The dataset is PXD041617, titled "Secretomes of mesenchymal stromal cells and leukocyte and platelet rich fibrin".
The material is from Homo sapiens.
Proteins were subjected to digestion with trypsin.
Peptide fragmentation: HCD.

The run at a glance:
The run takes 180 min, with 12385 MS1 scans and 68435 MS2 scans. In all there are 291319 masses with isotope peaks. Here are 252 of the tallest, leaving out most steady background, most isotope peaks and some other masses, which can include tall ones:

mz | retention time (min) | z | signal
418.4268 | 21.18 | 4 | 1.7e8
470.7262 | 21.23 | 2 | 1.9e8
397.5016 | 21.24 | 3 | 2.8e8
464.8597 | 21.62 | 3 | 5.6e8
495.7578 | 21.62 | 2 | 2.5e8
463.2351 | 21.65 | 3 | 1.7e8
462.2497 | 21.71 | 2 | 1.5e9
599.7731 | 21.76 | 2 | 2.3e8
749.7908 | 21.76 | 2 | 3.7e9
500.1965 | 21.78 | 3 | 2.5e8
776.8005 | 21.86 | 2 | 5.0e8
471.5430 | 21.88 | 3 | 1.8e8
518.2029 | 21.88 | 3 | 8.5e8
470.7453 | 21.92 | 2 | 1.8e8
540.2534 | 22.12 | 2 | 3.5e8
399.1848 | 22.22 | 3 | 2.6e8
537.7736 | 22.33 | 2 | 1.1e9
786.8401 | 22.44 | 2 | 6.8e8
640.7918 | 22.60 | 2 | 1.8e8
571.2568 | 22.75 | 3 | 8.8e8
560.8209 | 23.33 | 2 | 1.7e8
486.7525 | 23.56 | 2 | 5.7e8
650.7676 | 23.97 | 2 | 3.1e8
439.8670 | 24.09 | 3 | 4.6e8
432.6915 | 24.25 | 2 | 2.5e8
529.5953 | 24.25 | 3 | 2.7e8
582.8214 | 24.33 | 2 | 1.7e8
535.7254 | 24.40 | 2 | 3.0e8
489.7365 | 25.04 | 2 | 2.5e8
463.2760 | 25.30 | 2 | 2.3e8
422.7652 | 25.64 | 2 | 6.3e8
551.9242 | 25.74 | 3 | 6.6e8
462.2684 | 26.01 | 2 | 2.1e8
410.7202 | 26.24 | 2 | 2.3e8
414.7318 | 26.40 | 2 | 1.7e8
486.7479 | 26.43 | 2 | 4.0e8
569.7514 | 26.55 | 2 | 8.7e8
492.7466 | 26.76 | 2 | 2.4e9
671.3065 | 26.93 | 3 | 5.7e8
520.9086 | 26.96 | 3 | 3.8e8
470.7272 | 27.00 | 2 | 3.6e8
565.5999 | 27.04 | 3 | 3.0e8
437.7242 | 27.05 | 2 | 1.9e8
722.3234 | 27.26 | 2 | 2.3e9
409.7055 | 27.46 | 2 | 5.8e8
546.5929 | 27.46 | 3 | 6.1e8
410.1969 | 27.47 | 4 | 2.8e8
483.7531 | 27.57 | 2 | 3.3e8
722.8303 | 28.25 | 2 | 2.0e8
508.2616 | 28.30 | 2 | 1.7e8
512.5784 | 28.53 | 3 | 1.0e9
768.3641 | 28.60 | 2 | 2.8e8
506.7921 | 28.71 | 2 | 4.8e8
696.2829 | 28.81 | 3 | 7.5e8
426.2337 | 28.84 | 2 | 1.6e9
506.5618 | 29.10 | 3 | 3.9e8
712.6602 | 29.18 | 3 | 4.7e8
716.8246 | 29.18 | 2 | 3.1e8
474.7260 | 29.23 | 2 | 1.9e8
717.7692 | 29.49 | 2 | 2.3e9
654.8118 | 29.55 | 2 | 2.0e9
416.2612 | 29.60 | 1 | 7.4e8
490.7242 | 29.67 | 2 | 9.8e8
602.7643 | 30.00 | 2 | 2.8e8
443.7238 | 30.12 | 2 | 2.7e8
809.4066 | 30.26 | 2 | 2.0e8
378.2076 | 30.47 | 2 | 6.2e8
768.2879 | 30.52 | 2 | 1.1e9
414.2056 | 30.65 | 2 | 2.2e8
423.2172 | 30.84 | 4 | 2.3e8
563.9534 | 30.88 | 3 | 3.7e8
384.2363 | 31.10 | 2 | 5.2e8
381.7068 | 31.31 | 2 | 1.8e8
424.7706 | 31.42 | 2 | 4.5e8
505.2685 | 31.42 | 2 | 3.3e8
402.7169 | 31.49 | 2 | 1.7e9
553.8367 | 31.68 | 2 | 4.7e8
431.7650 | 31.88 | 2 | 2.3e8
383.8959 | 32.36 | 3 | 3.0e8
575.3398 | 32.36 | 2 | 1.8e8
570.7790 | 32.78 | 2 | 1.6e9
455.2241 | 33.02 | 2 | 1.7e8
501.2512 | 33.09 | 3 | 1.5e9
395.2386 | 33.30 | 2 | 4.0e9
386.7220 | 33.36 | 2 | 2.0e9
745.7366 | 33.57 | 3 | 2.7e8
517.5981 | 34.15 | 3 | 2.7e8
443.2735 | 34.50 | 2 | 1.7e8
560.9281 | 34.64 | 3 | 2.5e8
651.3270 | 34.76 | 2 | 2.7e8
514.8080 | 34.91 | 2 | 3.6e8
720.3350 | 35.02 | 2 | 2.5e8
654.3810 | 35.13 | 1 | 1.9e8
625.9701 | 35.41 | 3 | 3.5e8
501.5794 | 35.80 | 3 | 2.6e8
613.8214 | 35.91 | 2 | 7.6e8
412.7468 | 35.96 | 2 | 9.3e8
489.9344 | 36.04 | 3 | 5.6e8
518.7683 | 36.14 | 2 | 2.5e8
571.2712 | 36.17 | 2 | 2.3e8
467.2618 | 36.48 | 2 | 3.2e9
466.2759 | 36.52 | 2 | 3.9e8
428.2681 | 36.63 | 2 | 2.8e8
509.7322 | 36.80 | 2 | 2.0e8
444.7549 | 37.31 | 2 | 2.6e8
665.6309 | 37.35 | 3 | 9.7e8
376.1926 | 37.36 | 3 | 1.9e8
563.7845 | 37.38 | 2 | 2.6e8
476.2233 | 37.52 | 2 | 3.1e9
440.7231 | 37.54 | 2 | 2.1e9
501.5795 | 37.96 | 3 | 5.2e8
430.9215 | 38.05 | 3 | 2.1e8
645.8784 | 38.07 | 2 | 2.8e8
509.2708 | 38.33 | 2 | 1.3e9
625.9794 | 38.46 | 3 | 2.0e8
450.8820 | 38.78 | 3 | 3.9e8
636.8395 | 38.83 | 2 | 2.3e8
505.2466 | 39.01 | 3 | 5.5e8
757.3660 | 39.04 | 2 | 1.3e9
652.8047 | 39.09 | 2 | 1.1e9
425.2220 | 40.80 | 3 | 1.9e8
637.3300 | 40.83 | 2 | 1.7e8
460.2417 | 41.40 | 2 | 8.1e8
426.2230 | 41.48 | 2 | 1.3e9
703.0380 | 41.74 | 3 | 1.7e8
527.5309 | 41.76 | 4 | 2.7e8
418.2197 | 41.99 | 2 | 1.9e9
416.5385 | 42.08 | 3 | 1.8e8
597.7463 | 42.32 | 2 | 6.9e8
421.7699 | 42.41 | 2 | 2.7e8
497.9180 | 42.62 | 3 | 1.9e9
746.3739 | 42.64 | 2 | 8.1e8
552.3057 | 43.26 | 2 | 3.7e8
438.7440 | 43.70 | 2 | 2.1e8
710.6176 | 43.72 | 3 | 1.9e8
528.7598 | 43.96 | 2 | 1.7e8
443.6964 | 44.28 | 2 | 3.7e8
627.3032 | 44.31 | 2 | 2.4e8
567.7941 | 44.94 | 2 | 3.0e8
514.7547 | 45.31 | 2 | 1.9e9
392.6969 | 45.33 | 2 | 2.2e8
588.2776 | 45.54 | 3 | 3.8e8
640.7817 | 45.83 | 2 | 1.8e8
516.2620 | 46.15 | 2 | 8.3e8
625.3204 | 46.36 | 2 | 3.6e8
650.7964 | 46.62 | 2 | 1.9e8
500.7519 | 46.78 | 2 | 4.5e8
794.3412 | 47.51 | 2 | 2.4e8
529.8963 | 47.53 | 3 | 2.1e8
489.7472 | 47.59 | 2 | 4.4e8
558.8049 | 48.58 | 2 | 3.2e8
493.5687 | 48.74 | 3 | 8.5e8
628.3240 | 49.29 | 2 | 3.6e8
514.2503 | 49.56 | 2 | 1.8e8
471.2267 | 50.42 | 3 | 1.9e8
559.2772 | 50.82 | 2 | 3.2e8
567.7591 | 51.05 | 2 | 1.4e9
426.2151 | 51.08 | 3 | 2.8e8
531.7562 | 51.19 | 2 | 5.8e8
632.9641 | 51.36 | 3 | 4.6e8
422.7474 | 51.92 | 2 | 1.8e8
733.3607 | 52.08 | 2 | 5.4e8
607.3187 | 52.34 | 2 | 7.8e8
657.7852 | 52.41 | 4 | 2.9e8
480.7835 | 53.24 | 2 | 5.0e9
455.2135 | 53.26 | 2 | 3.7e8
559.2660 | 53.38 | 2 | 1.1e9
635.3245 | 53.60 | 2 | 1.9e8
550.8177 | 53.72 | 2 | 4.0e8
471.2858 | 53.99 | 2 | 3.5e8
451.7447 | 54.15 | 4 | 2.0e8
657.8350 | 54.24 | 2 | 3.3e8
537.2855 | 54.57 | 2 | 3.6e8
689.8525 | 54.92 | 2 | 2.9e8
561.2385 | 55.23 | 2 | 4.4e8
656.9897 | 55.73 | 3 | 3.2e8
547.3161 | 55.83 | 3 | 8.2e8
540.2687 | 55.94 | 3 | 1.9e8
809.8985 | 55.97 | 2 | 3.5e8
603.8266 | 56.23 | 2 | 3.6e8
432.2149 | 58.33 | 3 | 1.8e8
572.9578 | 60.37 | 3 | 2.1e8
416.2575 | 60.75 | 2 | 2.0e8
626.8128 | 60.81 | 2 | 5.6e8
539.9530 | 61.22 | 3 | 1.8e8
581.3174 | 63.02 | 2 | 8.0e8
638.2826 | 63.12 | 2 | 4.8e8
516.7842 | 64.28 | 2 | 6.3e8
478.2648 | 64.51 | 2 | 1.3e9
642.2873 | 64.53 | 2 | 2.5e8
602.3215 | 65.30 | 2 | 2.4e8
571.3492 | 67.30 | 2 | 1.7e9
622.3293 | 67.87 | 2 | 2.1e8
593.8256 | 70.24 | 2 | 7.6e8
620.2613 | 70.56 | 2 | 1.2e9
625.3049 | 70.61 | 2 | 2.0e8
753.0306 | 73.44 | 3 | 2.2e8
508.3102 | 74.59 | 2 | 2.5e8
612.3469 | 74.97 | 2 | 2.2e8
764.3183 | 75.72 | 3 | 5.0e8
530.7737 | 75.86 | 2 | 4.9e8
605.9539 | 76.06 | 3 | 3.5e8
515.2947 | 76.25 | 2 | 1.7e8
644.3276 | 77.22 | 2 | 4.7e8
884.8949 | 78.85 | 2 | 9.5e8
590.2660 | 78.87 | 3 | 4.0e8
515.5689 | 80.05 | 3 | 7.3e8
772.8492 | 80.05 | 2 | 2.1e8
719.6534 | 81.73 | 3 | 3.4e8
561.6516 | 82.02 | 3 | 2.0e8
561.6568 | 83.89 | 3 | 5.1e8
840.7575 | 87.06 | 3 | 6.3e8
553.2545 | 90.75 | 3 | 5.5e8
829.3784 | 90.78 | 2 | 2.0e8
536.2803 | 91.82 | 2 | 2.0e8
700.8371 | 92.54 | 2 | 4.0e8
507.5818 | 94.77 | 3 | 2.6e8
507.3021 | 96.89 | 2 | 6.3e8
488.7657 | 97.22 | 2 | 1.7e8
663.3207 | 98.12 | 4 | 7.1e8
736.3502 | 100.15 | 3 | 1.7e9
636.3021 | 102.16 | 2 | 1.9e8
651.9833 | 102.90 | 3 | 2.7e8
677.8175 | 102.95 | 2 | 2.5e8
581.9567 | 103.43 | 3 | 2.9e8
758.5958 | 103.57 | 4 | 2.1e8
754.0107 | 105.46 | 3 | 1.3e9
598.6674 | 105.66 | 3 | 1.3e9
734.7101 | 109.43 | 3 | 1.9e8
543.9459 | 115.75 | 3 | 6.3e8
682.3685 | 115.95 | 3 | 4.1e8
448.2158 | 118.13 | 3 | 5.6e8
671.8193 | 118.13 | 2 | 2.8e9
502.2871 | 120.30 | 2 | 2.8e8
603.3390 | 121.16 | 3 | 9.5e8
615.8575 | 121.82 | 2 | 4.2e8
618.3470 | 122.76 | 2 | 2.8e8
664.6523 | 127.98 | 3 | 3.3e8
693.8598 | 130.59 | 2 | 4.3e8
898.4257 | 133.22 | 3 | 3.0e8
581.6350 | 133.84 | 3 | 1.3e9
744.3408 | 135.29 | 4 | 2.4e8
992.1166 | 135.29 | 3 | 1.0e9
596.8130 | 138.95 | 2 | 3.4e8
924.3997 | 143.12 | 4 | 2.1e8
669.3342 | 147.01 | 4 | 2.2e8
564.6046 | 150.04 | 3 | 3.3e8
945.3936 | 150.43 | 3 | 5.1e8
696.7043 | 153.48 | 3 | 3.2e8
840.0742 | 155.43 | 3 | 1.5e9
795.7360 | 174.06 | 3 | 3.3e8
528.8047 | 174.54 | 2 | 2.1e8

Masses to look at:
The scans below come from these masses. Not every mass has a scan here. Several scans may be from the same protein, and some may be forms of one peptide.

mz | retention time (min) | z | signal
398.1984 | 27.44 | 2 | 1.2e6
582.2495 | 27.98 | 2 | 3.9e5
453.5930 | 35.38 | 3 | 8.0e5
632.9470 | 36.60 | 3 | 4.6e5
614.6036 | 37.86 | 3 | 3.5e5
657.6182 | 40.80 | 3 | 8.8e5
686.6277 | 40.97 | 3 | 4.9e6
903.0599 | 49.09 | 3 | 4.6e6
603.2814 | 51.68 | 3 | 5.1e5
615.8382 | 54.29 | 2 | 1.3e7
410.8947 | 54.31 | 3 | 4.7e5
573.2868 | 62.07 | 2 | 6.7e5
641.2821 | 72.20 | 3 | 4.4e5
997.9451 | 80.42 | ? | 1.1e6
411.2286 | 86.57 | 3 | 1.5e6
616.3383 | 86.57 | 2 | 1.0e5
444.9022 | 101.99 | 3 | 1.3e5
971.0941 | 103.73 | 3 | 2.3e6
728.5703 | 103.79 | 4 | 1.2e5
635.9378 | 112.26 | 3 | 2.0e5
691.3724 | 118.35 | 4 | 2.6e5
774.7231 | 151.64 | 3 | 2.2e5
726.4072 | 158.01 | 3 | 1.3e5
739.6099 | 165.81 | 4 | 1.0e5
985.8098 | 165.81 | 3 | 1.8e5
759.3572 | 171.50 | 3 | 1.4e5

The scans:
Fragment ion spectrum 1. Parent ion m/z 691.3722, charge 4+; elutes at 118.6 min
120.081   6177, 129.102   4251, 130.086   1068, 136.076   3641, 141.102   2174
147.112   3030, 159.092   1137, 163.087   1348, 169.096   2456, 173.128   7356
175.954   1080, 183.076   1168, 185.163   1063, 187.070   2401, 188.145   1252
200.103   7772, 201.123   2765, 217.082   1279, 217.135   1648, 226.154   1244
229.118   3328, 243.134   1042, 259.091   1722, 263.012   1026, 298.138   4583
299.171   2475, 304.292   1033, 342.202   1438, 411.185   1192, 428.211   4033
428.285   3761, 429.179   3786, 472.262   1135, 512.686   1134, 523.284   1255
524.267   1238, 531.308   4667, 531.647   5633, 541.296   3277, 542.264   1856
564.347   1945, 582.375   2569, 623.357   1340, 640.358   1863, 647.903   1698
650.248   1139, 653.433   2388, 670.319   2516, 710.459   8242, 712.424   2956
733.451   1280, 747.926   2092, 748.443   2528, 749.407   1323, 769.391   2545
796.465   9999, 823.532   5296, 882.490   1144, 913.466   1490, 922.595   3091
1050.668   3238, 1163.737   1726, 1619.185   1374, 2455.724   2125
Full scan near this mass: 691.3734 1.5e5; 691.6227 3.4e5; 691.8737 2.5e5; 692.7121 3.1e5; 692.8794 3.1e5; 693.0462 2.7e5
Likeliest peptide: AQVEIVTDGEEPAEMIQVLGPKPALK
Confidence: high
Protein: Macrophage-capping protein (CAPG, P40121)
Annotated peaks: y1 = 147.112 | y4 = 428.285 | y6 = 653.433 | y7 = 710.459 | y8 = 823.532 | y9 = 922.595 | y10 = 1050.668 | y11 = 1163.737 | y11(2+) = 582.375 | y12(2+) = 647.903 | y13(2+) = 712.424 | y14(2+) = 747.926 | y15(2+) = 796.465 | y15(3+) = 531.308 | b2 = 200.103 | b3 = 299.171 | b4 = 428.211 | b5 = 541.296 | b6 = 640.358 | b9 = 913.466 | y1-H2O = 129.102 | y1-NH3 = 130.086 | b2-NH3 = 183.076 | b4-NH3 = 411.185 | b5-H2O = 523.284 | b5-NH3 = 524.267 | PA-CO internal = 141.102 | PA internal = 169.096 | VT-CO internal = 173.128 | GE internal = 187.070 | VT internal = 201.123 | TD internal = 217.082 | PK internal = 226.154 | VE internal = 229.118 | EI internal = 243.134 | EE internal = 259.091 | EPA internal = 298.138 | VEI internal = 342.202 | PAEM internal = 429.179 | PAEMI internal = 542.264 | PAEMIQ internal = 670.319 | y15(3+) M+1 = 531.647

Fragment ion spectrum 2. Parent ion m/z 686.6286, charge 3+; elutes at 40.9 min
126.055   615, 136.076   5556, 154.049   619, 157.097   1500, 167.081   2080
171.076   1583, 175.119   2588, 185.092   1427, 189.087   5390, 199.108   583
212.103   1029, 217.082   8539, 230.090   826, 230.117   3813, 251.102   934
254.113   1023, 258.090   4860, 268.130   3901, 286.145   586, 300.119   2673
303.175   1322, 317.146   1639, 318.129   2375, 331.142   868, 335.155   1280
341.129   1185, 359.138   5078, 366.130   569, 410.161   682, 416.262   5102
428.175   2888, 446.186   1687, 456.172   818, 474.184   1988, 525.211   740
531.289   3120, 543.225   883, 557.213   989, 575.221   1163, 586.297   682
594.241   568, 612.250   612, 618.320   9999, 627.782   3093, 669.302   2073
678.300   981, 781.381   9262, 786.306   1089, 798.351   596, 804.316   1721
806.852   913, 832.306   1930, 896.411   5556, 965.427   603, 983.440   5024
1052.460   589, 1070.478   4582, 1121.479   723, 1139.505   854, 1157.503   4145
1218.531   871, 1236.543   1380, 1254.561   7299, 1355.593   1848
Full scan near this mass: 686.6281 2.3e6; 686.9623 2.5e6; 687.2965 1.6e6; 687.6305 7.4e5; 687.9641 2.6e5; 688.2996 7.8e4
Likeliest peptide: SETQPC[Carbamidomethyl]TPSSSDYSDLQR
Confidence: high
Protein: Vasodilator-stimulated phosphoprotein (VASP, P50552)
Annotated peaks: y1 = 175.119 | y2 = 303.175 | y3 = 416.262 | y4 = 531.289 | y5 = 618.320 | y6 = 781.381 | y7 = 896.411 | y8 = 983.440 | y9 = 1070.478 | y10 = 1157.503 | y11 = 1254.561 | y11(2+) = 627.782 | y12 = 1355.593 | y12(2+) = 678.300 | y14(2+) = 806.852 | b2 = 217.082 | b3 = 318.129 | b4 = 446.186 | b7 = 804.316 | y8-H2O = 965.427 | y9-H2O = 1052.460 | y10-H2O = 1139.505 | y11-H2O = 1236.543 | y12-H2O(2+) = 669.302 | b3-H2O = 300.119 | b4-H2O = 428.175 | b7-H2O = 786.306 | a2 = 189.087 | PS-CO internal = 157.097 | PS-H2O internal = 167.081 | PS internal = 185.092 | TP internal = 199.108 | YS internal = 251.102 | PC[Carbamidomethyl] internal = 258.090 | PC[Carbamidomethyl]T-H2O internal = 341.129 | PC[Carbamidomethyl]T internal = 359.138 | SDY internal = 366.130 | PSSSD internal = 474.184 | PC[Carbamidomethyl]TPS internal = 543.225 | imm Y = 136.076

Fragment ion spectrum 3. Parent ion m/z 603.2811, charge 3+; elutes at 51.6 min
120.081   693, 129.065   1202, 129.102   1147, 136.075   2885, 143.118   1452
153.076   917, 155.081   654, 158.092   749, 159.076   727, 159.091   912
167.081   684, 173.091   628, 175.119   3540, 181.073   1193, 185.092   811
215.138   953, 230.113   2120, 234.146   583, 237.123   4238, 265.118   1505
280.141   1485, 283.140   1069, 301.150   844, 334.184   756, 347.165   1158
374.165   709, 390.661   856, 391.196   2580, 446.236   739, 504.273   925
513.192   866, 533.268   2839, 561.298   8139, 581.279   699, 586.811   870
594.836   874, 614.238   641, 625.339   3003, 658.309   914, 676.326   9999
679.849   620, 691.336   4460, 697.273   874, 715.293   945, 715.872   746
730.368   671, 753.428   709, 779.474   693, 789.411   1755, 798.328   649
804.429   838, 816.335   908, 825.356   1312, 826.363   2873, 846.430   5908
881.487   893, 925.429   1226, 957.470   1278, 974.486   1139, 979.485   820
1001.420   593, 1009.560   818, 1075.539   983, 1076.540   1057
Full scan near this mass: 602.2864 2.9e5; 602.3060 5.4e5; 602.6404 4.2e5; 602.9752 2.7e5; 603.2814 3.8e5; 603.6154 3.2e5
Likeliest peptide: AGTDGETTTQGLDGLSER
Confidence: high
Protein: Fructose-bisphosphate aldolase C (ALDOC, P09972)
Annotated peaks: y1 = 175.119 | y3 = 391.196 | y4 = 504.273 | y5 = 561.298 | y6 = 676.326 | y7 = 789.411 | y8 = 846.430 | y9 = 974.486 | y10 = 1075.539 | b2 = 129.065 | b3 = 230.113 | y1-NH3 = 158.092 | y3-NH3 = 374.165 | y6-H2O = 658.309 | y9-NH3 = 957.470 | b6-H2O = 513.192 | b7-H2O = 614.238 | b8-H2O = 715.293 | b9-H2O = 816.335 | b11-H2O = 1001.420 | GT internal = 159.076 | y10 M+1 = 1076.540

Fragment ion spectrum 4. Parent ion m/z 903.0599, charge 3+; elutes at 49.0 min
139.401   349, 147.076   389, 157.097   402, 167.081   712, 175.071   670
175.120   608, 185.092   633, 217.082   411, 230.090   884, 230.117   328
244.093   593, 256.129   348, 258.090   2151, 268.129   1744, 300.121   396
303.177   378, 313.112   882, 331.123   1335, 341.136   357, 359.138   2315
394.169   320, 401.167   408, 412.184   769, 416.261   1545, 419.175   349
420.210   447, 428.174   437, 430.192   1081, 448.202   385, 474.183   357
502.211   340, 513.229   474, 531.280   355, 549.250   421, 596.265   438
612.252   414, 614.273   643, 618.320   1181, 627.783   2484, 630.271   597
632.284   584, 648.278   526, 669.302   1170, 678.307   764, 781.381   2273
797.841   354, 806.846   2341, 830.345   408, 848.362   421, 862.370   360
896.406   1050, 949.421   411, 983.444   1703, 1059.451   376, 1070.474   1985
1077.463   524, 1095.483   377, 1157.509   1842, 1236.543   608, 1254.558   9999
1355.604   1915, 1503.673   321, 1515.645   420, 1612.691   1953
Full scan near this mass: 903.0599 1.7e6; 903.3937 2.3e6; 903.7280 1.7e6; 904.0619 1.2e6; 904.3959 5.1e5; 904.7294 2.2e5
Against scan 2, the neutral mass is about 649.29 Da heavier. The peaks in common include scan 2's y8, y9, y10, y11, y11(2+), y12, y12(2+) and y14(2+). Moved by the same mass: that scan's b4 to 1095.483 (b11 here).
Likeliest peptide: SSSSVTTSETQPC[Carbamidomethyl]TPSSSDYSDLQR
Confidence: high
Protein: Vasodilator-stimulated phosphoprotein (VASP, P50552)
Annotated peaks: y1 = 175.120 | y2 = 303.177 | y3 = 416.261 | y5 = 618.320 | y6 = 781.381 | y7 = 896.406 | y8 = 983.444 | y9 = 1070.474 | y10 = 1157.509 | y11 = 1254.558 | y11(2+) = 627.783 | y12 = 1355.604 | y12(2+) = 678.307 | y13 = 1515.645 | y14 = 1612.691 | y14(2+) = 806.846 | b2 = 175.071 | b5 = 448.202 | b6 = 549.250 | b11 = 1095.483 | y11-H2O = 1236.543 | y12-H2O(2+) = 669.302 | y14-H2O(2+) = 797.841 | y15-NH3(2+) = 862.370 | b3-H2O = 244.093 | b4-H2O = 331.123 | b5-H2O = 430.192 | b7-H2O = 632.284 | b9-H2O = 848.362 | b10-H2O = 949.421 | b11-H2O = 1077.463 | a2 = 147.076 | a5 = 420.210 | PS-CO internal = 157.097 | PS-H2O internal = 167.081 | PS internal = 185.092 | SE internal = 217.082 | PC[Carbamidomethyl] internal = 258.090 | PC[Carbamidomethyl]T internal = 359.138 | TTSE internal = 419.175 | PSSSD internal = 474.183

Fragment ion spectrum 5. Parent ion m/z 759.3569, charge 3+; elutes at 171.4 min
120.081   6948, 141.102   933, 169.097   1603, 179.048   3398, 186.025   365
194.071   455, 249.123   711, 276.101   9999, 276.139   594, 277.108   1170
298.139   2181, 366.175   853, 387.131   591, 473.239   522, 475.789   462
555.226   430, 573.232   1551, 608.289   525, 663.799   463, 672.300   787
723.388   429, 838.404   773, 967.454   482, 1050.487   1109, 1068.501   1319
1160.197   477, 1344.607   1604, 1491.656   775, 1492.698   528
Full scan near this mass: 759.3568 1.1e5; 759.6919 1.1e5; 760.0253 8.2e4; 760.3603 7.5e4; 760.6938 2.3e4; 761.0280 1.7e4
Likeliest peptide: DLHPLFDETFEFLVPAEPC[Carbamidomethyl]
Confidence: high
Protein: Protein unc-13 homolog D (UNC13D, Q70J99)
Annotated peaks: y1 = 179.048 | y2 = 276.101 | y5 = 573.232 | y6 = 672.300 | b3 = 366.175 | b6 = 723.388 | b7 = 838.404 | b8 = 967.454 | b9 = 1068.501 | b10(2+) = 608.289 | b11 = 1344.607 | b12 = 1491.656 | y3-H2O = 387.131 | y5-H2O = 555.226 | b9-H2O = 1050.487 | b11-H2O(2+) = 663.799 | PA-CO internal = 141.102 | PA internal = 169.097 | TF internal = 249.123 | PAE internal = 298.139 | PLFD internal = 473.239 | imm F = 120.081

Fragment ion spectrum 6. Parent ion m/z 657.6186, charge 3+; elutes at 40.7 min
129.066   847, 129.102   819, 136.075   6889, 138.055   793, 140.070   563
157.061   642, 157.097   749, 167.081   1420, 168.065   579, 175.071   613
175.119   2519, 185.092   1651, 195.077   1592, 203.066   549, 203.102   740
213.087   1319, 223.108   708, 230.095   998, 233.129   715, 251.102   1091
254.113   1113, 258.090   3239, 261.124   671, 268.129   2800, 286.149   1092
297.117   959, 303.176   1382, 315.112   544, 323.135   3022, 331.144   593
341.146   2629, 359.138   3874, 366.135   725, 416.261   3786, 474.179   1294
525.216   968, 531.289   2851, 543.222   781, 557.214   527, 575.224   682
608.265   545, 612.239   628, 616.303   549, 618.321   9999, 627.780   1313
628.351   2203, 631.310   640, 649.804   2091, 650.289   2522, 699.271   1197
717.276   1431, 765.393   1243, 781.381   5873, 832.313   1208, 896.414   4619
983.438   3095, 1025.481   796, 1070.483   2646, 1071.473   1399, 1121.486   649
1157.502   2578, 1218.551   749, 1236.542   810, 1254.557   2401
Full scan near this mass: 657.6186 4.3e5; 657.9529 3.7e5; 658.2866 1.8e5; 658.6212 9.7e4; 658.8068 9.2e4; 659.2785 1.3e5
Compared with scan 2, this peptide measures about 87.03 Da lighter. The peaks in common include scan 2's y5, y6, y7, y8, y9, y10, y11 and y11(2+). Shifted by that mass: that scan's b7 to 717.276 (b6 here).
Likeliest peptide: ETQPC[Carbamidomethyl]TPSSSDYSDLQR
Confidence: high
Protein: Vasodilator-stimulated phosphoprotein (VASP, P50552)
Annotated peaks: y1 = 175.119 | y2 = 303.176 | y3 = 416.261 | y4 = 531.289 | y5 = 618.321 | y6 = 781.381 | y7 = 896.414 | y8 = 983.438 | y9 = 1070.483 | y10 = 1157.502 | y11 = 1254.557 | y11(2+) = 627.780 | b6 = 717.276 | y2-NH3 = 286.149 | y11-H2O = 1236.542 | b2-H2O = 213.087 | b3-H2O = 341.146 | b6-H2O = 699.271 | a2 = 203.102 | SS-H2O internal = 157.061 | PS-CO internal = 157.097 | PS-H2O internal = 167.081 | SS internal = 175.071 | PS internal = 185.092 | SD internal = 203.066 | YS-CO internal = 223.108 | PC[Carbamidomethyl]-CO internal = 230.095 | YS internal = 251.102 | PC[Carbamidomethyl] internal = 258.090 | PC[Carbamidomethyl]T internal = 359.138 | PSSSD internal = 474.179 | PC[Carbamidomethyl]TPS internal = 543.222 | imm Y = 136.075

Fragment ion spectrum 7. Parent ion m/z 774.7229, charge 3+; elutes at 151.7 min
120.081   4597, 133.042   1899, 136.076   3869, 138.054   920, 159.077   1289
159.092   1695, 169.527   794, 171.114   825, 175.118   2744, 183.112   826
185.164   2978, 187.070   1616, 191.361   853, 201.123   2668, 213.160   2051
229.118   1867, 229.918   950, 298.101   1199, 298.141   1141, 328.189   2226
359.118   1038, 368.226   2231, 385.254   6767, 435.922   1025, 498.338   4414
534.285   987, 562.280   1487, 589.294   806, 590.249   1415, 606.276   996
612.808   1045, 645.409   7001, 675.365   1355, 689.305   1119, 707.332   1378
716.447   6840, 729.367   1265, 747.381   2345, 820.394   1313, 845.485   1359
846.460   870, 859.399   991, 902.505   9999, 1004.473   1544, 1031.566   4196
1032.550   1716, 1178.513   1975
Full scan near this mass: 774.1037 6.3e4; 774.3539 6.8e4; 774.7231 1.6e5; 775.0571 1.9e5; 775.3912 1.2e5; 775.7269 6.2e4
Likeliest peptide: VLDYDTLGADDLEGEAFLPLR
Confidence: high
Protein: Protein unc-13 homolog D (UNC13D, Q70J99)
Annotated peaks: y1 = 175.118 | y3 = 385.254 | y4 = 498.338 | y5 = 645.409 | y6 = 716.447 | y7 = 845.485 | y8 = 902.505 | y9 = 1031.566 | b2 = 213.160 | b3 = 328.189 | b5 = 606.276 | b6 = 707.332 | b7 = 820.394 | b11 = 1178.513 | y3-NH3 = 368.226 | b6-H2O = 689.305 | a2 = 185.164 | AD-CO internal = 159.077 | LG internal = 171.114 | AD internal = 187.070 | LD-CO internal = 201.123 | LD internal = 229.118 | GADD internal = 359.118 | imm F = 120.081 | imm Y = 136.076

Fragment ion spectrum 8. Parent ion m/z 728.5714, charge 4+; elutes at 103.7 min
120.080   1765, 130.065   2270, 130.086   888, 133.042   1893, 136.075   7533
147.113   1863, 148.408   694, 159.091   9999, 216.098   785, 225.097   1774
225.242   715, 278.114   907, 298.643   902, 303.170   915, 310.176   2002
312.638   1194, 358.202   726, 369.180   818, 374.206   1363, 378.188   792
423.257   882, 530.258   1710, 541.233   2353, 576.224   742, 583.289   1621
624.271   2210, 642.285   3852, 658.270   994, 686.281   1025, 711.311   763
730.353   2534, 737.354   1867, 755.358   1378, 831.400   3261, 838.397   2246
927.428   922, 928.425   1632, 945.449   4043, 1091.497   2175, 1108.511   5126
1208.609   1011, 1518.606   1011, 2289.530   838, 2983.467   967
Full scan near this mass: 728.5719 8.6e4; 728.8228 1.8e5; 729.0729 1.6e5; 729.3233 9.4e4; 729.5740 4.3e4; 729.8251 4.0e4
Likeliest peptide: SHSTQTLTC[Carbamidomethyl]NSDGEWVYNTFC[Carbamidomethyl]IYK
Confidence: high
Protein: C4b-binding protein alpha chain (C4BPA, P04003)
Annotated peaks: y1 = 147.113 | y2 = 310.176 | y3 = 423.257 | y4 = 583.289 | y5 = 730.353 | y6 = 831.400 | y7 = 945.449 | y8 = 1108.511 | b2 = 225.097 | b5 = 541.233 | b6 = 642.285 | b7 = 755.358 | b7(2+) = 378.188 | b14 = 1518.606 | y1-NH3 = 130.086 | y7-H2O = 927.428 | y7-NH3 = 928.425 | y8-NH3 = 1091.497 | b6-H2O = 624.271 | b6-H2O(2+) = 312.638 | b7-H2O = 737.354 | b7-H2O(2+) = 369.180 | b8-H2O = 838.397 | b12-NH3(2+) = 658.270 | b13-H2O(2+) = 686.281 | NT internal = 216.098 | YN internal = 278.114 | imm F = 120.080 | imm C(cam) = 133.042 | imm Y = 136.075 | imm W = 159.091

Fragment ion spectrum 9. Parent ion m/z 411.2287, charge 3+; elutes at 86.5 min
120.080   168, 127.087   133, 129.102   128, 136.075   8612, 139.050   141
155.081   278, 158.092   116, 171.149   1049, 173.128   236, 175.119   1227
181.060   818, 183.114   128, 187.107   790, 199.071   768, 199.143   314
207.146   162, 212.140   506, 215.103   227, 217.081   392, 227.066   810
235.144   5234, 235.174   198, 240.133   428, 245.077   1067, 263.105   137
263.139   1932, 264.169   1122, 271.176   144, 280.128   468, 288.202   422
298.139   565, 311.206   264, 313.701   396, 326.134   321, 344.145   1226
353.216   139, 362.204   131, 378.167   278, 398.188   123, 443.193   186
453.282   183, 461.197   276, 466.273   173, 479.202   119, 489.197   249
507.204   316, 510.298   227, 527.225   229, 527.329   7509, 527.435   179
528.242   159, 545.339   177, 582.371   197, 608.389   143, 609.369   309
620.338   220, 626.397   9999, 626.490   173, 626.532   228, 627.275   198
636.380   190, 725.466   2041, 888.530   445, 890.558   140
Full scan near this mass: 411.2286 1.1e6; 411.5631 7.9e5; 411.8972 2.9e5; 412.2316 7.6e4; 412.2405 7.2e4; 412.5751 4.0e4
Likeliest peptide: EDVYVVGT[Dehydrated]VLR
Confidence: fairly high
Protein: C4b-binding protein alpha chain (C4BPA, P04003)
Annotated peaks: y1 = 175.119 | y2 = 288.202 | y5 = 527.329 | y5(2+) = 264.169 | y6 = 626.397 | y6(2+) = 313.701 | y7 = 725.466 | y8 = 888.530 | b2 = 245.077 | b3 = 344.145 | b4 = 507.204 | y1-NH3 = 158.092 | y2-NH3 = 271.176 | y4-NH3 = 453.282 | y5-NH3 = 510.298 | y6-H2O = 608.389 | y6-NH3 = 609.369 | b2-H2O = 227.066 | b3-H2O = 326.134 | b4-H2O = 489.197 | a2 = 217.081 | VV-CO internal = 171.149 | T[Dehydrated]V internal = 183.114 | DV-CO internal = 187.107 | VV internal = 199.143 | DV internal = 215.103 | VY-CO internal = 235.144 | VGT[Dehydrated] internal = 240.133 | VY internal = 263.139 | GT[Dehydrated]VL internal = 353.216 | VYV internal = 362.204 | DVY internal = 378.167 | imm Y = 136.075

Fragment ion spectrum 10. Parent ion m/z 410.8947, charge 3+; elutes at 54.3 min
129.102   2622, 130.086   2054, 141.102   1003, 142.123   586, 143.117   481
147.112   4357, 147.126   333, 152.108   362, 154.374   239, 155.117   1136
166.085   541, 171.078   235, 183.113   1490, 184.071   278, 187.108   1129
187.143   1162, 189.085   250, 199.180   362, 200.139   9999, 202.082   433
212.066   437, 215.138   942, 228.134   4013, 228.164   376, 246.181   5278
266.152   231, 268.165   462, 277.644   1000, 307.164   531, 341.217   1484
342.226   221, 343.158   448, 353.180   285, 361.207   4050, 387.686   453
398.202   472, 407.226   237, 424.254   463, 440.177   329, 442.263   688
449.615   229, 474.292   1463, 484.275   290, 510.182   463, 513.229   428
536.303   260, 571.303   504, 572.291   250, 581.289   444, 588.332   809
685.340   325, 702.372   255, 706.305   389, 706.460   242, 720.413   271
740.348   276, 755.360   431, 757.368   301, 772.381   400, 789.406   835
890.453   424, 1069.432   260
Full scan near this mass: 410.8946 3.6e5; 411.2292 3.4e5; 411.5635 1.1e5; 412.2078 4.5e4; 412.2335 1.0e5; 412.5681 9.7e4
Likeliest peptide: NILTSNNIDVK
Confidence: high
Protein: Apolipoprotein D (APOD, P05090)
Annotated peaks: y1 = 147.112 | y2 = 246.181 | y3 = 361.207 | y4 = 474.292 | y5 = 588.332 | y6 = 702.372 | y7 = 789.406 | y8 = 890.453 | b2 = 228.134 | b3 = 341.217 | b4 = 442.263 | y1-H2O = 129.102 | y1-NH3 = 130.086 | y5-NH3 = 571.303 | y6-NH3 = 685.340 | y7-NH3 = 772.381 | b4-H2O = 424.254 | b7-NH3 = 740.348 | a2 = 200.139 | SN-H2O internal = 184.071 | LT-CO internal = 187.143 | TS internal = 189.085 | SN internal = 202.082 | LT internal = 215.138 | NID internal = 343.158

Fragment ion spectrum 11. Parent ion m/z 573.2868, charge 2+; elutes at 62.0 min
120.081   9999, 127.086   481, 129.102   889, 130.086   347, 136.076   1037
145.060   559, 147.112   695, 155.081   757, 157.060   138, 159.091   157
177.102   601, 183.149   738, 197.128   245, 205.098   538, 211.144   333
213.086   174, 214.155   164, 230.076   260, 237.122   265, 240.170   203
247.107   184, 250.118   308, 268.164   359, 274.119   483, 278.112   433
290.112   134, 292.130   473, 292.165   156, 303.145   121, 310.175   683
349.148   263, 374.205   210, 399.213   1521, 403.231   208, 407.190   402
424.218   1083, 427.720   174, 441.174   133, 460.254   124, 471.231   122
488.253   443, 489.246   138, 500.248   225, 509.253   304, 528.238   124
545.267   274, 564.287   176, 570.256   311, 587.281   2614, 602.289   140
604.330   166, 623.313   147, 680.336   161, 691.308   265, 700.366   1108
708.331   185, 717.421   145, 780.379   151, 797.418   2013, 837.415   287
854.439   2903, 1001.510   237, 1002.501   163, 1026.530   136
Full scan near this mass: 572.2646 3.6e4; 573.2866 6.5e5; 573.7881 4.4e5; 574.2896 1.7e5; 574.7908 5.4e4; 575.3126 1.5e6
Likeliest peptide: SGFGPIYNYK
Confidence: high
Protein: C4b-binding protein alpha chain (C4BPA, P04003)
Annotated peaks: y1 = 147.112 | y2 = 310.175 | y3 = 424.218 | y4 = 587.281 | y5 = 700.366 | y6 = 797.418 | y6(2+) = 399.213 | y7 = 854.439 | y7(2+) = 427.720 | y8 = 1001.510 | b2 = 145.060 | b3 = 292.130 | b4 = 349.148 | y1-H2O = 129.102 | y1-NH3 = 130.086 | y2-H2O = 292.165 | y3-NH3 = 407.190 | y4-NH3 = 570.256 | y7-NH3 = 837.415 | b3-H2O = 274.119 | GP-CO internal = 127.086 | GP internal = 155.081 | GF-CO internal = 177.102 | PI-CO internal = 183.149 | GF internal = 205.098 | PI internal = 211.144 | YN-CO internal = 250.118 | GPI internal = 268.164 | YN internal = 278.112 | PIY internal = 374.205 | YNY internal = 441.174 | PIYN internal = 488.253 | imm F = 120.081 | imm Y = 136.076

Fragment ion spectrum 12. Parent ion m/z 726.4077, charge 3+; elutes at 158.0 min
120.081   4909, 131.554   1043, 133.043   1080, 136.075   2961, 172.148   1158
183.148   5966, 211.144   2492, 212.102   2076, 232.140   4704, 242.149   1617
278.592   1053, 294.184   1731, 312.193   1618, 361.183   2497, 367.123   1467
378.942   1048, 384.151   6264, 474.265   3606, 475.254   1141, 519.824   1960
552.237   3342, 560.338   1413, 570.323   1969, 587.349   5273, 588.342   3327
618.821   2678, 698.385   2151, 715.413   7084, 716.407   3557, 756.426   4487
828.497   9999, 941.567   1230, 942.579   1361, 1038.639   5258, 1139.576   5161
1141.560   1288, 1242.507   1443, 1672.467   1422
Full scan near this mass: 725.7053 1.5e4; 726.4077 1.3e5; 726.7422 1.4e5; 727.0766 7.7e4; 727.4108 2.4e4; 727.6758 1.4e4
Likeliest peptide: LPLTYPAPNGDPILQLLEGR
Confidence: fairly high
Protein: Protein unc-13 homolog D (UNC13D, Q70J99)
Annotated peaks: y2 = 232.140 | y3 = 361.183 | y4 = 474.265 | y5 = 587.349 | y5(2+) = 294.184 | y6 = 715.413 | y7 = 828.497 | y8 = 941.567 | y9 = 1038.639 | y9(2+) = 519.824 | b2 = 211.144 | b5 = 588.342 | b7 = 756.426 | b11 = 1139.576 | y6-NH3 = 698.385 | b5-H2O = 570.323 | a2 = 183.148 | PN internal = 212.102 | LQ internal = 242.149 | PLT internal = 312.193 | PNGD internal = 384.151 | PLTY internal = 475.254 | PAPNGD internal = 552.237 | imm Y = 136.075

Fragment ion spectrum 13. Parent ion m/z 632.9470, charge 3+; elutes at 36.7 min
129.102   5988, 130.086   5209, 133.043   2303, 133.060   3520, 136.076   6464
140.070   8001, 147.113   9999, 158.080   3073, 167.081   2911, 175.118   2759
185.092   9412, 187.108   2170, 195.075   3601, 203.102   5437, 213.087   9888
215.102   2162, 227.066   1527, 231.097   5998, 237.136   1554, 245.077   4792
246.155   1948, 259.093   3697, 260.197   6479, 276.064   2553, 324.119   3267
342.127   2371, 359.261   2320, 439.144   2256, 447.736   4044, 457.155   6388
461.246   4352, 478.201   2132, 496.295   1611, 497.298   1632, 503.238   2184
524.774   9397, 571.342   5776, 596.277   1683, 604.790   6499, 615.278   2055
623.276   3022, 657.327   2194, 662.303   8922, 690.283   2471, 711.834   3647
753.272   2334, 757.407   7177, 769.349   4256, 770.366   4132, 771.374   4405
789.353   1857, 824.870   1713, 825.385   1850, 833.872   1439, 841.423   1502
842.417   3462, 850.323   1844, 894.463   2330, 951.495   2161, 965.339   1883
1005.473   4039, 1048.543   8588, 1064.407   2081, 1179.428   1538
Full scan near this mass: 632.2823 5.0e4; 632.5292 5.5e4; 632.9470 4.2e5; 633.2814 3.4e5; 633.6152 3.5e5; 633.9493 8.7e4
Likeliest peptide: ETEDVDC[Carbamidomethyl]PGHGEPDVLK
Confidence: high
Protein: Isoform 3 of Transmembrane protein 40 (TMEM40, Q8WWA1-3)
Annotated peaks: y1 = 147.113 | y2 = 260.197 | y3 = 359.261 | y5 = 571.342 | y7 = 757.407 | y8 = 894.463 | y8(2+) = 447.736 | y9 = 951.495 | y10 = 1048.543 | y10(2+) = 524.774 | y11(2+) = 604.790 | y12(2+) = 662.303 | y13(2+) = 711.834 | y14(2+) = 769.349 | y15(2+) = 833.872 | b2 = 231.097 | y1-H2O = 129.102 | y1-NH3 = 130.086 | y11-NH3(2+) = 596.277 | y15-H2O(2+) = 824.870 | b2-H2O = 213.087 | b3-H2O = 342.127 | b4-H2O = 457.155 | b11-H2O = 1179.428 | a2 = 203.102 | DV-CO internal = 187.108 | DV internal = 215.102 | ED-H2O internal = 227.066 | ED internal = 245.077 | DC[Carbamidomethyl] internal = 276.064 | PGHGE internal = 478.201 | imm C(cam) = 133.043

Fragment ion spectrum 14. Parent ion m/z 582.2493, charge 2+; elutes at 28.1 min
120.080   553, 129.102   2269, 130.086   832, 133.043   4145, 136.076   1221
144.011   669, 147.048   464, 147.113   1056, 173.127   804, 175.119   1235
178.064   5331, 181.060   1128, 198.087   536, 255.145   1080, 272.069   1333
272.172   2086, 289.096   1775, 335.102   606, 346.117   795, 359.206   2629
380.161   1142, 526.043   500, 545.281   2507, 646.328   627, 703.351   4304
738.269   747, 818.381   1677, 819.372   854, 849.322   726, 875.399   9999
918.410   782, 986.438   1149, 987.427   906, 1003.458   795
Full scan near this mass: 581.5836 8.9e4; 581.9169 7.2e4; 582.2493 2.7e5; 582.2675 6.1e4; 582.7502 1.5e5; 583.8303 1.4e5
Likeliest peptide: C[Carbamidomethyl]QGDGTWSPR
Confidence: high
Protein: C4b-binding protein alpha chain (C4BPA, P04003)
Annotated peaks: y1 = 175.119 | y2 = 272.172 | y3 = 359.206 | y4 = 545.281 | y5 = 646.328 | y6 = 703.351 | y7 = 818.381 | y8 = 875.399 | y9 = 1003.458 | b2 = 289.096 | b3 = 346.117 | y2-NH3 = 255.145 | y9-NH3 = 986.438 | b2-NH3 = 272.069 | a1 = 133.043

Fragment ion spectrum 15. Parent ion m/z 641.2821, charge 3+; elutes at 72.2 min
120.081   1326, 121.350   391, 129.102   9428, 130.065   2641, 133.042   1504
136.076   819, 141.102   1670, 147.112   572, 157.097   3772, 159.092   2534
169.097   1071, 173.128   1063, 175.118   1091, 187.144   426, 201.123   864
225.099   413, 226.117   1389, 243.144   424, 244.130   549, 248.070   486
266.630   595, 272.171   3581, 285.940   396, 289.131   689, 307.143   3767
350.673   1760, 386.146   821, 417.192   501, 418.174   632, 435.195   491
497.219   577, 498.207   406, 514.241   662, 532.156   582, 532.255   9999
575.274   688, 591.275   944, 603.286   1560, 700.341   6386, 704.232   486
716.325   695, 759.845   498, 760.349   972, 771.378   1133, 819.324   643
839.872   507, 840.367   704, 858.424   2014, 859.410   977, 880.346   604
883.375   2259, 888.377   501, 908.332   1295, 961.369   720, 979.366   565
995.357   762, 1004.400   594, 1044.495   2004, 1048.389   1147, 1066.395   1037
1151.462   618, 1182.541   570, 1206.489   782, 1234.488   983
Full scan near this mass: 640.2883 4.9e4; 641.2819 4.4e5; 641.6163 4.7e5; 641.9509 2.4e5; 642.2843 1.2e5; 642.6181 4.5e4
Likeliest peptide: [Carbamyl]-LSC[Carbamidomethyl]SYSHWSAPAPQC[Carbamidomethyl]K
Confidence: fairly high
Protein: C4b-binding protein alpha chain (C4BPA, P04003)
Annotated peaks: y1 = 147.112 | y2 = 307.143 | y3 = 435.195 | y4 = 532.255 | y4(2+) = 266.630 | y5 = 603.286 | y6 = 700.341 | y6(2+) = 350.673 | y7 = 771.378 | y8 = 858.424 | y9 = 1044.495 | y10(2+) = 591.275 | y12(2+) = 716.325 | y13(2+) = 759.845 | y14(2+) = 839.872 | y15(2+) = 883.375 | b1 = 157.097 | b2 = 244.130 | b9 = 1151.462 | b15(2+) = 888.377 | y2-H2O = 289.131 | y3-H2O = 417.192 | y3-NH3 = 418.174 | y9-NH3(2+) = 514.241 | b2-H2O = 226.117 | b3-H2O = 386.146 | a1 = 129.102 | AP-CO internal = 141.102 | AP internal = 169.097 | SH internal = 225.099 | SC[Carbamidomethyl] internal = 248.070 | SHWS internal = 498.207 | imm C(cam) = 133.042 | imm Y = 136.076 | imm W = 159.092 | y14(2+) M+1 = 840.367

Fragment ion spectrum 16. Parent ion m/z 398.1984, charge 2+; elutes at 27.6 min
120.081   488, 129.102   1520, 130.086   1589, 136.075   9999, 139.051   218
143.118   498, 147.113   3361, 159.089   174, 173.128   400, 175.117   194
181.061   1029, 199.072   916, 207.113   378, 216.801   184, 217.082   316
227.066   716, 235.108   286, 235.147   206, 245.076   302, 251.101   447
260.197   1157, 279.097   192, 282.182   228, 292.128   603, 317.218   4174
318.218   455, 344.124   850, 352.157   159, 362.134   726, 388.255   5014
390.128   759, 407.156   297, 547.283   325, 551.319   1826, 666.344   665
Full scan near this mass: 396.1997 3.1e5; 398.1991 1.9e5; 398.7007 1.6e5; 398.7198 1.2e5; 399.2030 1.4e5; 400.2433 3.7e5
Likeliest peptide: EDYAGLK
Confidence: high
Protein: Glutathione S-transferase omega-1 (GSTO1, P78417)
Annotated peaks: y1 = 147.113 | y2 = 260.197 | y3 = 317.218 | y4 = 388.255 | y5 = 551.319 | y6 = 666.344 | b2 = 245.076 | y1-H2O = 129.102 | y1-NH3 = 130.086 | b2-H2O = 227.066 | b3-H2O = 390.128 | a2 = 217.082 | YA-CO internal = 207.113 | YA internal = 235.108 | DY-CO internal = 251.101 | DY internal = 279.097 | YAG internal = 292.128 | DYAG internal = 407.156 | imm Y = 136.075

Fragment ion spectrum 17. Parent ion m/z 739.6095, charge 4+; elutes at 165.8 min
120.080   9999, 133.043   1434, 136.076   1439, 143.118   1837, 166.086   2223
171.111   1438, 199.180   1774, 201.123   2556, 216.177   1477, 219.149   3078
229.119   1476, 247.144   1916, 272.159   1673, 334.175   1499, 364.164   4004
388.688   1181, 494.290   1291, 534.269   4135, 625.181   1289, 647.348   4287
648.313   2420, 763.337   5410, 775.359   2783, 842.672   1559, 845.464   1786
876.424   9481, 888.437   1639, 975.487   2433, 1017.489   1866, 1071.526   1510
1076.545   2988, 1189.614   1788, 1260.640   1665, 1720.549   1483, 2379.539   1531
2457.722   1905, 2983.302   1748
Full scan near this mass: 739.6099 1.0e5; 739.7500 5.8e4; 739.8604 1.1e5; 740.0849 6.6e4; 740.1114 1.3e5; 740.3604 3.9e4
Likeliest peptide: VADSSPFALELLISDDC[Carbamidomethyl]FVLDNGLC[Carbamidomethyl]GK
Confidence: fairly high
Protein: Macrophage-capping protein (CAPG, P40121)
Annotated peaks: y3 = 364.164 | y5 = 534.269 | y6 = 648.313 | y7 = 763.337 | y8 = 876.424 | y9 = 975.487 | b2 = 171.111 | b8 = 775.359 | b9 = 888.437 | b10 = 1017.489 | a2 = 143.118 | IS internal = 201.123 | FV-CO internal = 219.149 | LD internal = 229.119 | FV internal = 247.144 | imm F = 120.080 | imm C(cam) = 133.043

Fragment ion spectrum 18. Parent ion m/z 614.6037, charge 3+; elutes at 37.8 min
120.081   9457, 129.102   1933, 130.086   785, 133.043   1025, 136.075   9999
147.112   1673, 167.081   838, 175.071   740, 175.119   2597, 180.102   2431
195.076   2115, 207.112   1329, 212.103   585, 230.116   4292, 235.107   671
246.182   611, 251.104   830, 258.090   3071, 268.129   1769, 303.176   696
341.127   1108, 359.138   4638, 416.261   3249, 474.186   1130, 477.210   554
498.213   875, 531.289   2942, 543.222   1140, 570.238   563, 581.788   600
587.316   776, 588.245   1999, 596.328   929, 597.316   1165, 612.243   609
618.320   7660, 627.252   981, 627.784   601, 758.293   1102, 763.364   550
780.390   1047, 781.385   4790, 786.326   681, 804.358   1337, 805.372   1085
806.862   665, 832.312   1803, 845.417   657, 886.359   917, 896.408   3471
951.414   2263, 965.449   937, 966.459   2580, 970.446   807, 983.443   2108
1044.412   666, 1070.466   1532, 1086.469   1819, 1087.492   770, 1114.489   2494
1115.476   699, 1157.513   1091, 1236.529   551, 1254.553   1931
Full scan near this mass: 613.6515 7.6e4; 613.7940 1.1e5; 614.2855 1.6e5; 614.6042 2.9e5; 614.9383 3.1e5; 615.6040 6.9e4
Compared with scan 6, this peptide measures about 129.04 Da lighter. Recurring here: scan 6's y5, y6, y7, y8, y9, y10, y11 and y11(2+). Moved by the same mass: that scan's b6 to 588.245 (b5 here).
Likeliest peptide: TQPC[Carbamidomethyl]TPSSSDYSDLQR
Confidence: high
Protein: Vasodilator-stimulated phosphoprotein (VASP, P50552)
Annotated peaks: y1 = 175.119 | y2 = 303.176 | y3 = 416.261 | y4 = 531.289 | y5 = 618.320 | y6 = 781.385 | y7 = 896.408 | y8 = 983.443 | y9 = 1070.466 | y10 = 1157.513 | y11 = 1254.553 | y11(2+) = 627.784 | y14(2+) = 806.862 | b2 = 230.116 | b5 = 588.245 | y6-H2O = 763.364 | y8-H2O = 965.449 | y11-H2O = 1236.529 | b2-H2O = 212.103 | b5-H2O = 570.238 | b10-NH3 = 1044.412 | SS internal = 175.071 | YS internal = 251.104 | PC[Carbamidomethyl] internal = 258.090 | PC[Carbamidomethyl]T-H2O internal = 341.127 | PC[Carbamidomethyl]T internal = 359.138 | PSSSD internal = 474.186 | PC[Carbamidomethyl]TPS internal = 543.222 | imm C(cam) = 133.043 | imm Y = 136.075

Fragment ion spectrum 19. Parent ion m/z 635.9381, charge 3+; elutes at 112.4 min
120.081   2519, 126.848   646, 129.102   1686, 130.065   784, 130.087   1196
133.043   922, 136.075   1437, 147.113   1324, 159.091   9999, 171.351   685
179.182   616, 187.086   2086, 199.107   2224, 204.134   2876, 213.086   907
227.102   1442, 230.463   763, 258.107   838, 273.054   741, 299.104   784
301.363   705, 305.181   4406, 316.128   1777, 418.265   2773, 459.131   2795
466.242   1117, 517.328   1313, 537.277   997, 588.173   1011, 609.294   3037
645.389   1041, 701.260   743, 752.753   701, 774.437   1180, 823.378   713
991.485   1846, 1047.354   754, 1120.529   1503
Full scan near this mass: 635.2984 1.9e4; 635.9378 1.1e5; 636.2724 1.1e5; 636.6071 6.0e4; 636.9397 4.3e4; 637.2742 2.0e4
Likeliest peptide: C[Pyro-carbamidomethyl]EWETPEGC[Carbamidomethyl]EQVLTGK
Confidence: medium
Protein: C4b-binding protein alpha chain (C4BPA, P04003), if the peptide is right
Annotated peaks: y1 = 147.113 | y2 = 204.134 | y3 = 305.181 | y4 = 418.265 | y5 = 517.328 | y6 = 645.389 | y7 = 774.437 | y9 = 991.485 | y10 = 1120.529 | y11(2+) = 609.294 | b2 = 273.054 | b3 = 459.131 | b4 = 588.173 | y1-H2O = 129.102 | y1-NH3 = 130.087 | TP internal = 199.107 | PE internal = 227.102 | EQ internal = 258.107 | EW internal = 316.128 | imm C(cam) = 133.043 | imm W = 159.091

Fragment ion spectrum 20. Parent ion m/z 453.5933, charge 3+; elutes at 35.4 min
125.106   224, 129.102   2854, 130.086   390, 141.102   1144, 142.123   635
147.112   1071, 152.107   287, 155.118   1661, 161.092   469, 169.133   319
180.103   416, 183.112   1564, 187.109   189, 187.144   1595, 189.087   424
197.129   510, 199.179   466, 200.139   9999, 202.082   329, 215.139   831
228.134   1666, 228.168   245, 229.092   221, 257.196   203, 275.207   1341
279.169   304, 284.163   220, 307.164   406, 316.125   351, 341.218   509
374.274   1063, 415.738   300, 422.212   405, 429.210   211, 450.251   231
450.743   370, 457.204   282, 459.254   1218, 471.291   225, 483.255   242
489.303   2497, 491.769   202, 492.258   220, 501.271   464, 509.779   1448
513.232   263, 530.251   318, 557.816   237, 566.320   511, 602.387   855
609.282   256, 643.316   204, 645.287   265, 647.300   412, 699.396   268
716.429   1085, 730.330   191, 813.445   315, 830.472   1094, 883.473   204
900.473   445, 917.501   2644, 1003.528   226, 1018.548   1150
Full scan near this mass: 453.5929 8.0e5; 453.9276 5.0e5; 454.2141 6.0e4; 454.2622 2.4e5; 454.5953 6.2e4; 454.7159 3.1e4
Compared with scan 10, the neutral mass is about 128.10 Da heavier. Recurring here: scan 10's b2, b3 and y1. Shifted by that mass: that scan's y2 to 374.274 (y3 here), y3 to 489.303 (y4 here), y4 to 602.387 (y5 here), y5 to 716.429 (y6 here), y6 to 830.472 (y7 here).
Likeliest peptide: NILTSNNIDVKK
Confidence: high
Protein: Apolipoprotein D (APOD, P05090)
Annotated peaks: y1 = 147.112 | y2 = 275.207 | y3 = 374.274 | y4 = 489.303 | y5 = 602.387 | y6 = 716.429 | y7 = 830.472 | y7(2+) = 415.738 | y8 = 917.501 | y8(2+) = 459.254 | y9 = 1018.548 | y9(2+) = 509.779 | y10(2+) = 566.320 | b2 = 228.134 | b3 = 341.218 | y1-H2O = 129.102 | y1-NH3 = 130.086 | y2-H2O = 257.196 | y4-H2O = 471.291 | y6-NH3 = 699.396 | y7-NH3 = 813.445 | y8-NH3 = 900.473 | y8-H2O(2+) = 450.251 | y8-NH3(2+) = 450.743 | y9-NH3(2+) = 501.271 | a2 = 200.139 | TS-CO internal = 161.092 | LT-CO internal = 187.144 | TS internal = 189.087 | LT-H2O internal = 197.129 | SN internal = 202.082 | LT internal = 215.139 | VK internal = 228.168 | NN internal = 229.092 | SNN internal = 316.125 | SNNI internal = 429.210 | NNID internal = 457.204

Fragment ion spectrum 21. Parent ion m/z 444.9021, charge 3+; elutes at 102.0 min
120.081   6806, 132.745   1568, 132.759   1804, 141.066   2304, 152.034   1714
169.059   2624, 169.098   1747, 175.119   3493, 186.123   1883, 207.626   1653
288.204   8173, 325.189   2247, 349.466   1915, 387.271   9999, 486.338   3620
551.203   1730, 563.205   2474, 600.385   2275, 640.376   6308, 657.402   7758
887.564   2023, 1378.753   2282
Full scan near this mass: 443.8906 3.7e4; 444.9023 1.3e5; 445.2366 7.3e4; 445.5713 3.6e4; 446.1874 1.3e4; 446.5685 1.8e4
Likeliest peptide: GQDDFLGNVVLR
Confidence: high
Protein: Protein unc-13 homolog D (UNC13D, Q70J99)
Annotated peaks: y1 = 175.119 | y2 = 288.204 | y3 = 387.271 | y4 = 486.338 | y5 = 600.385 | y6 = 657.402 | b5 = 563.205 | y6-NH3 = 640.376 | b2-NH3 = 169.059 | imm F = 120.081

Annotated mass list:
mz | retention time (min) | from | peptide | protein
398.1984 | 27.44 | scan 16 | EDYAGLK | GSTO1
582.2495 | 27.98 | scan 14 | C[Carbamidomethyl]QGDGTWSPR | C4BPA
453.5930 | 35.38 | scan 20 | NILTSNNIDVKK | APOD
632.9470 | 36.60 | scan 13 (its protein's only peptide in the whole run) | ETEDVDC[Carbamidomethyl]PGHGEPDVLK | TMEM40 (rests on one peptide)
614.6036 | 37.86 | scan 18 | TQPC[Carbamidomethyl]TPSSSDYSDLQR | VASP
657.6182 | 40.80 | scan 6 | ETQPC[Carbamidomethyl]TPSSSDYSDLQR | VASP
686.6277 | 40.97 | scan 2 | SETQPC[Carbamidomethyl]TPSSSDYSDLQR | VASP
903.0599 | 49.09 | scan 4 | SSSSVTTSETQPC[Carbamidomethyl]TPSSSDYSDLQR | VASP
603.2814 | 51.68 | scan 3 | AGTDGETTTQGLDGLSER | ALDOC
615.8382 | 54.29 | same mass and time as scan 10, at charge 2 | NILTSNNIDVK | APOD
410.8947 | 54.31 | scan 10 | NILTSNNIDVK | APOD
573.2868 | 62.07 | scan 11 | SGFGPIYNYK | C4BPA
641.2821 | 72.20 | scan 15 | [Carbamyl]-LSC[Carbamidomethyl]SYSHWSAPAPQC[Carbamidomethyl]K | C4BPA
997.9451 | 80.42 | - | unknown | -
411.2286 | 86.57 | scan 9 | EDVYVVGT[Dehydrated]VLR | C4BPA
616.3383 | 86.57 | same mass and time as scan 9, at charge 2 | EDVYVVGT[Dehydrated]VLR | C4BPA
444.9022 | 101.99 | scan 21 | GQDDFLGNVVLR | UNC13D
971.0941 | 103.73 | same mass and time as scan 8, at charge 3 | SHSTQTLTC[Carbamidomethyl]NSDGEWVYNTFC[Carbamidomethyl]IYK | C4BPA
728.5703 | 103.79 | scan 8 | SHSTQTLTC[Carbamidomethyl]NSDGEWVYNTFC[Carbamidomethyl]IYK | C4BPA
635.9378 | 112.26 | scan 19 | C[Pyro-carbamidomethyl]EWETPEGC[Carbamidomethyl]EQVLTGK (uncertain) | C4BPA, if the peptide is right
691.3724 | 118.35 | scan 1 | AQVEIVTDGEEPAEMIQVLGPKPALK | CAPG
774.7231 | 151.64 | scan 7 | VLDYDTLGADDLEGEAFLPLR | UNC13D
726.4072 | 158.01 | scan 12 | LPLTYPAPNGDPILQLLEGR | UNC13D
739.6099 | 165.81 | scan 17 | VADSSPFALELLISDDC[Carbamidomethyl]FVLDNGLC[Carbamidomethyl]GK | CAPG
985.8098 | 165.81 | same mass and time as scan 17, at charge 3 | VADSSPFALELLISDDC[Carbamidomethyl]FVLDNGLC[Carbamidomethyl]GK | CAPG
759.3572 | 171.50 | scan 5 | DLHPLFDETFEFLVPAEPC[Carbamidomethyl] | UNC13D

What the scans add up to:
- Scans 1 and 17: 2 peptides of Macrophage-capping protein (CAPG, P40121). These scans cover residues 206-231 and 266-292 of its 348 residues.
- Scans 2, 4, 6 and 18: 4 peptides of Vasodilator-stimulated phosphoprotein (VASP, P50552). These scans cover residues 322-346 of its 380 residues.
- Scans 5, 7, 12 and 21: 4 peptides of Protein unc-13 homolog D (UNC13D, Q70J99). These scans cover residues 238-249, 974-992, 1003-1023 and 1042-1061 of its 1090 residues.
- Scans 8, 9, 11, 14 and 15: 5 peptides of C4b-binding protein alpha chain (C4BPA, P04003). These scans cover residues 88-111, 251-260, 319-329, 409-418 and 466-481 of its 597 residues. Scan 19 may belong here too.
- Scans 10 and 20: 2 peptides of Apolipoprotein D (APOD, P05090). These scans cover residues 165-176 of its 189 residues.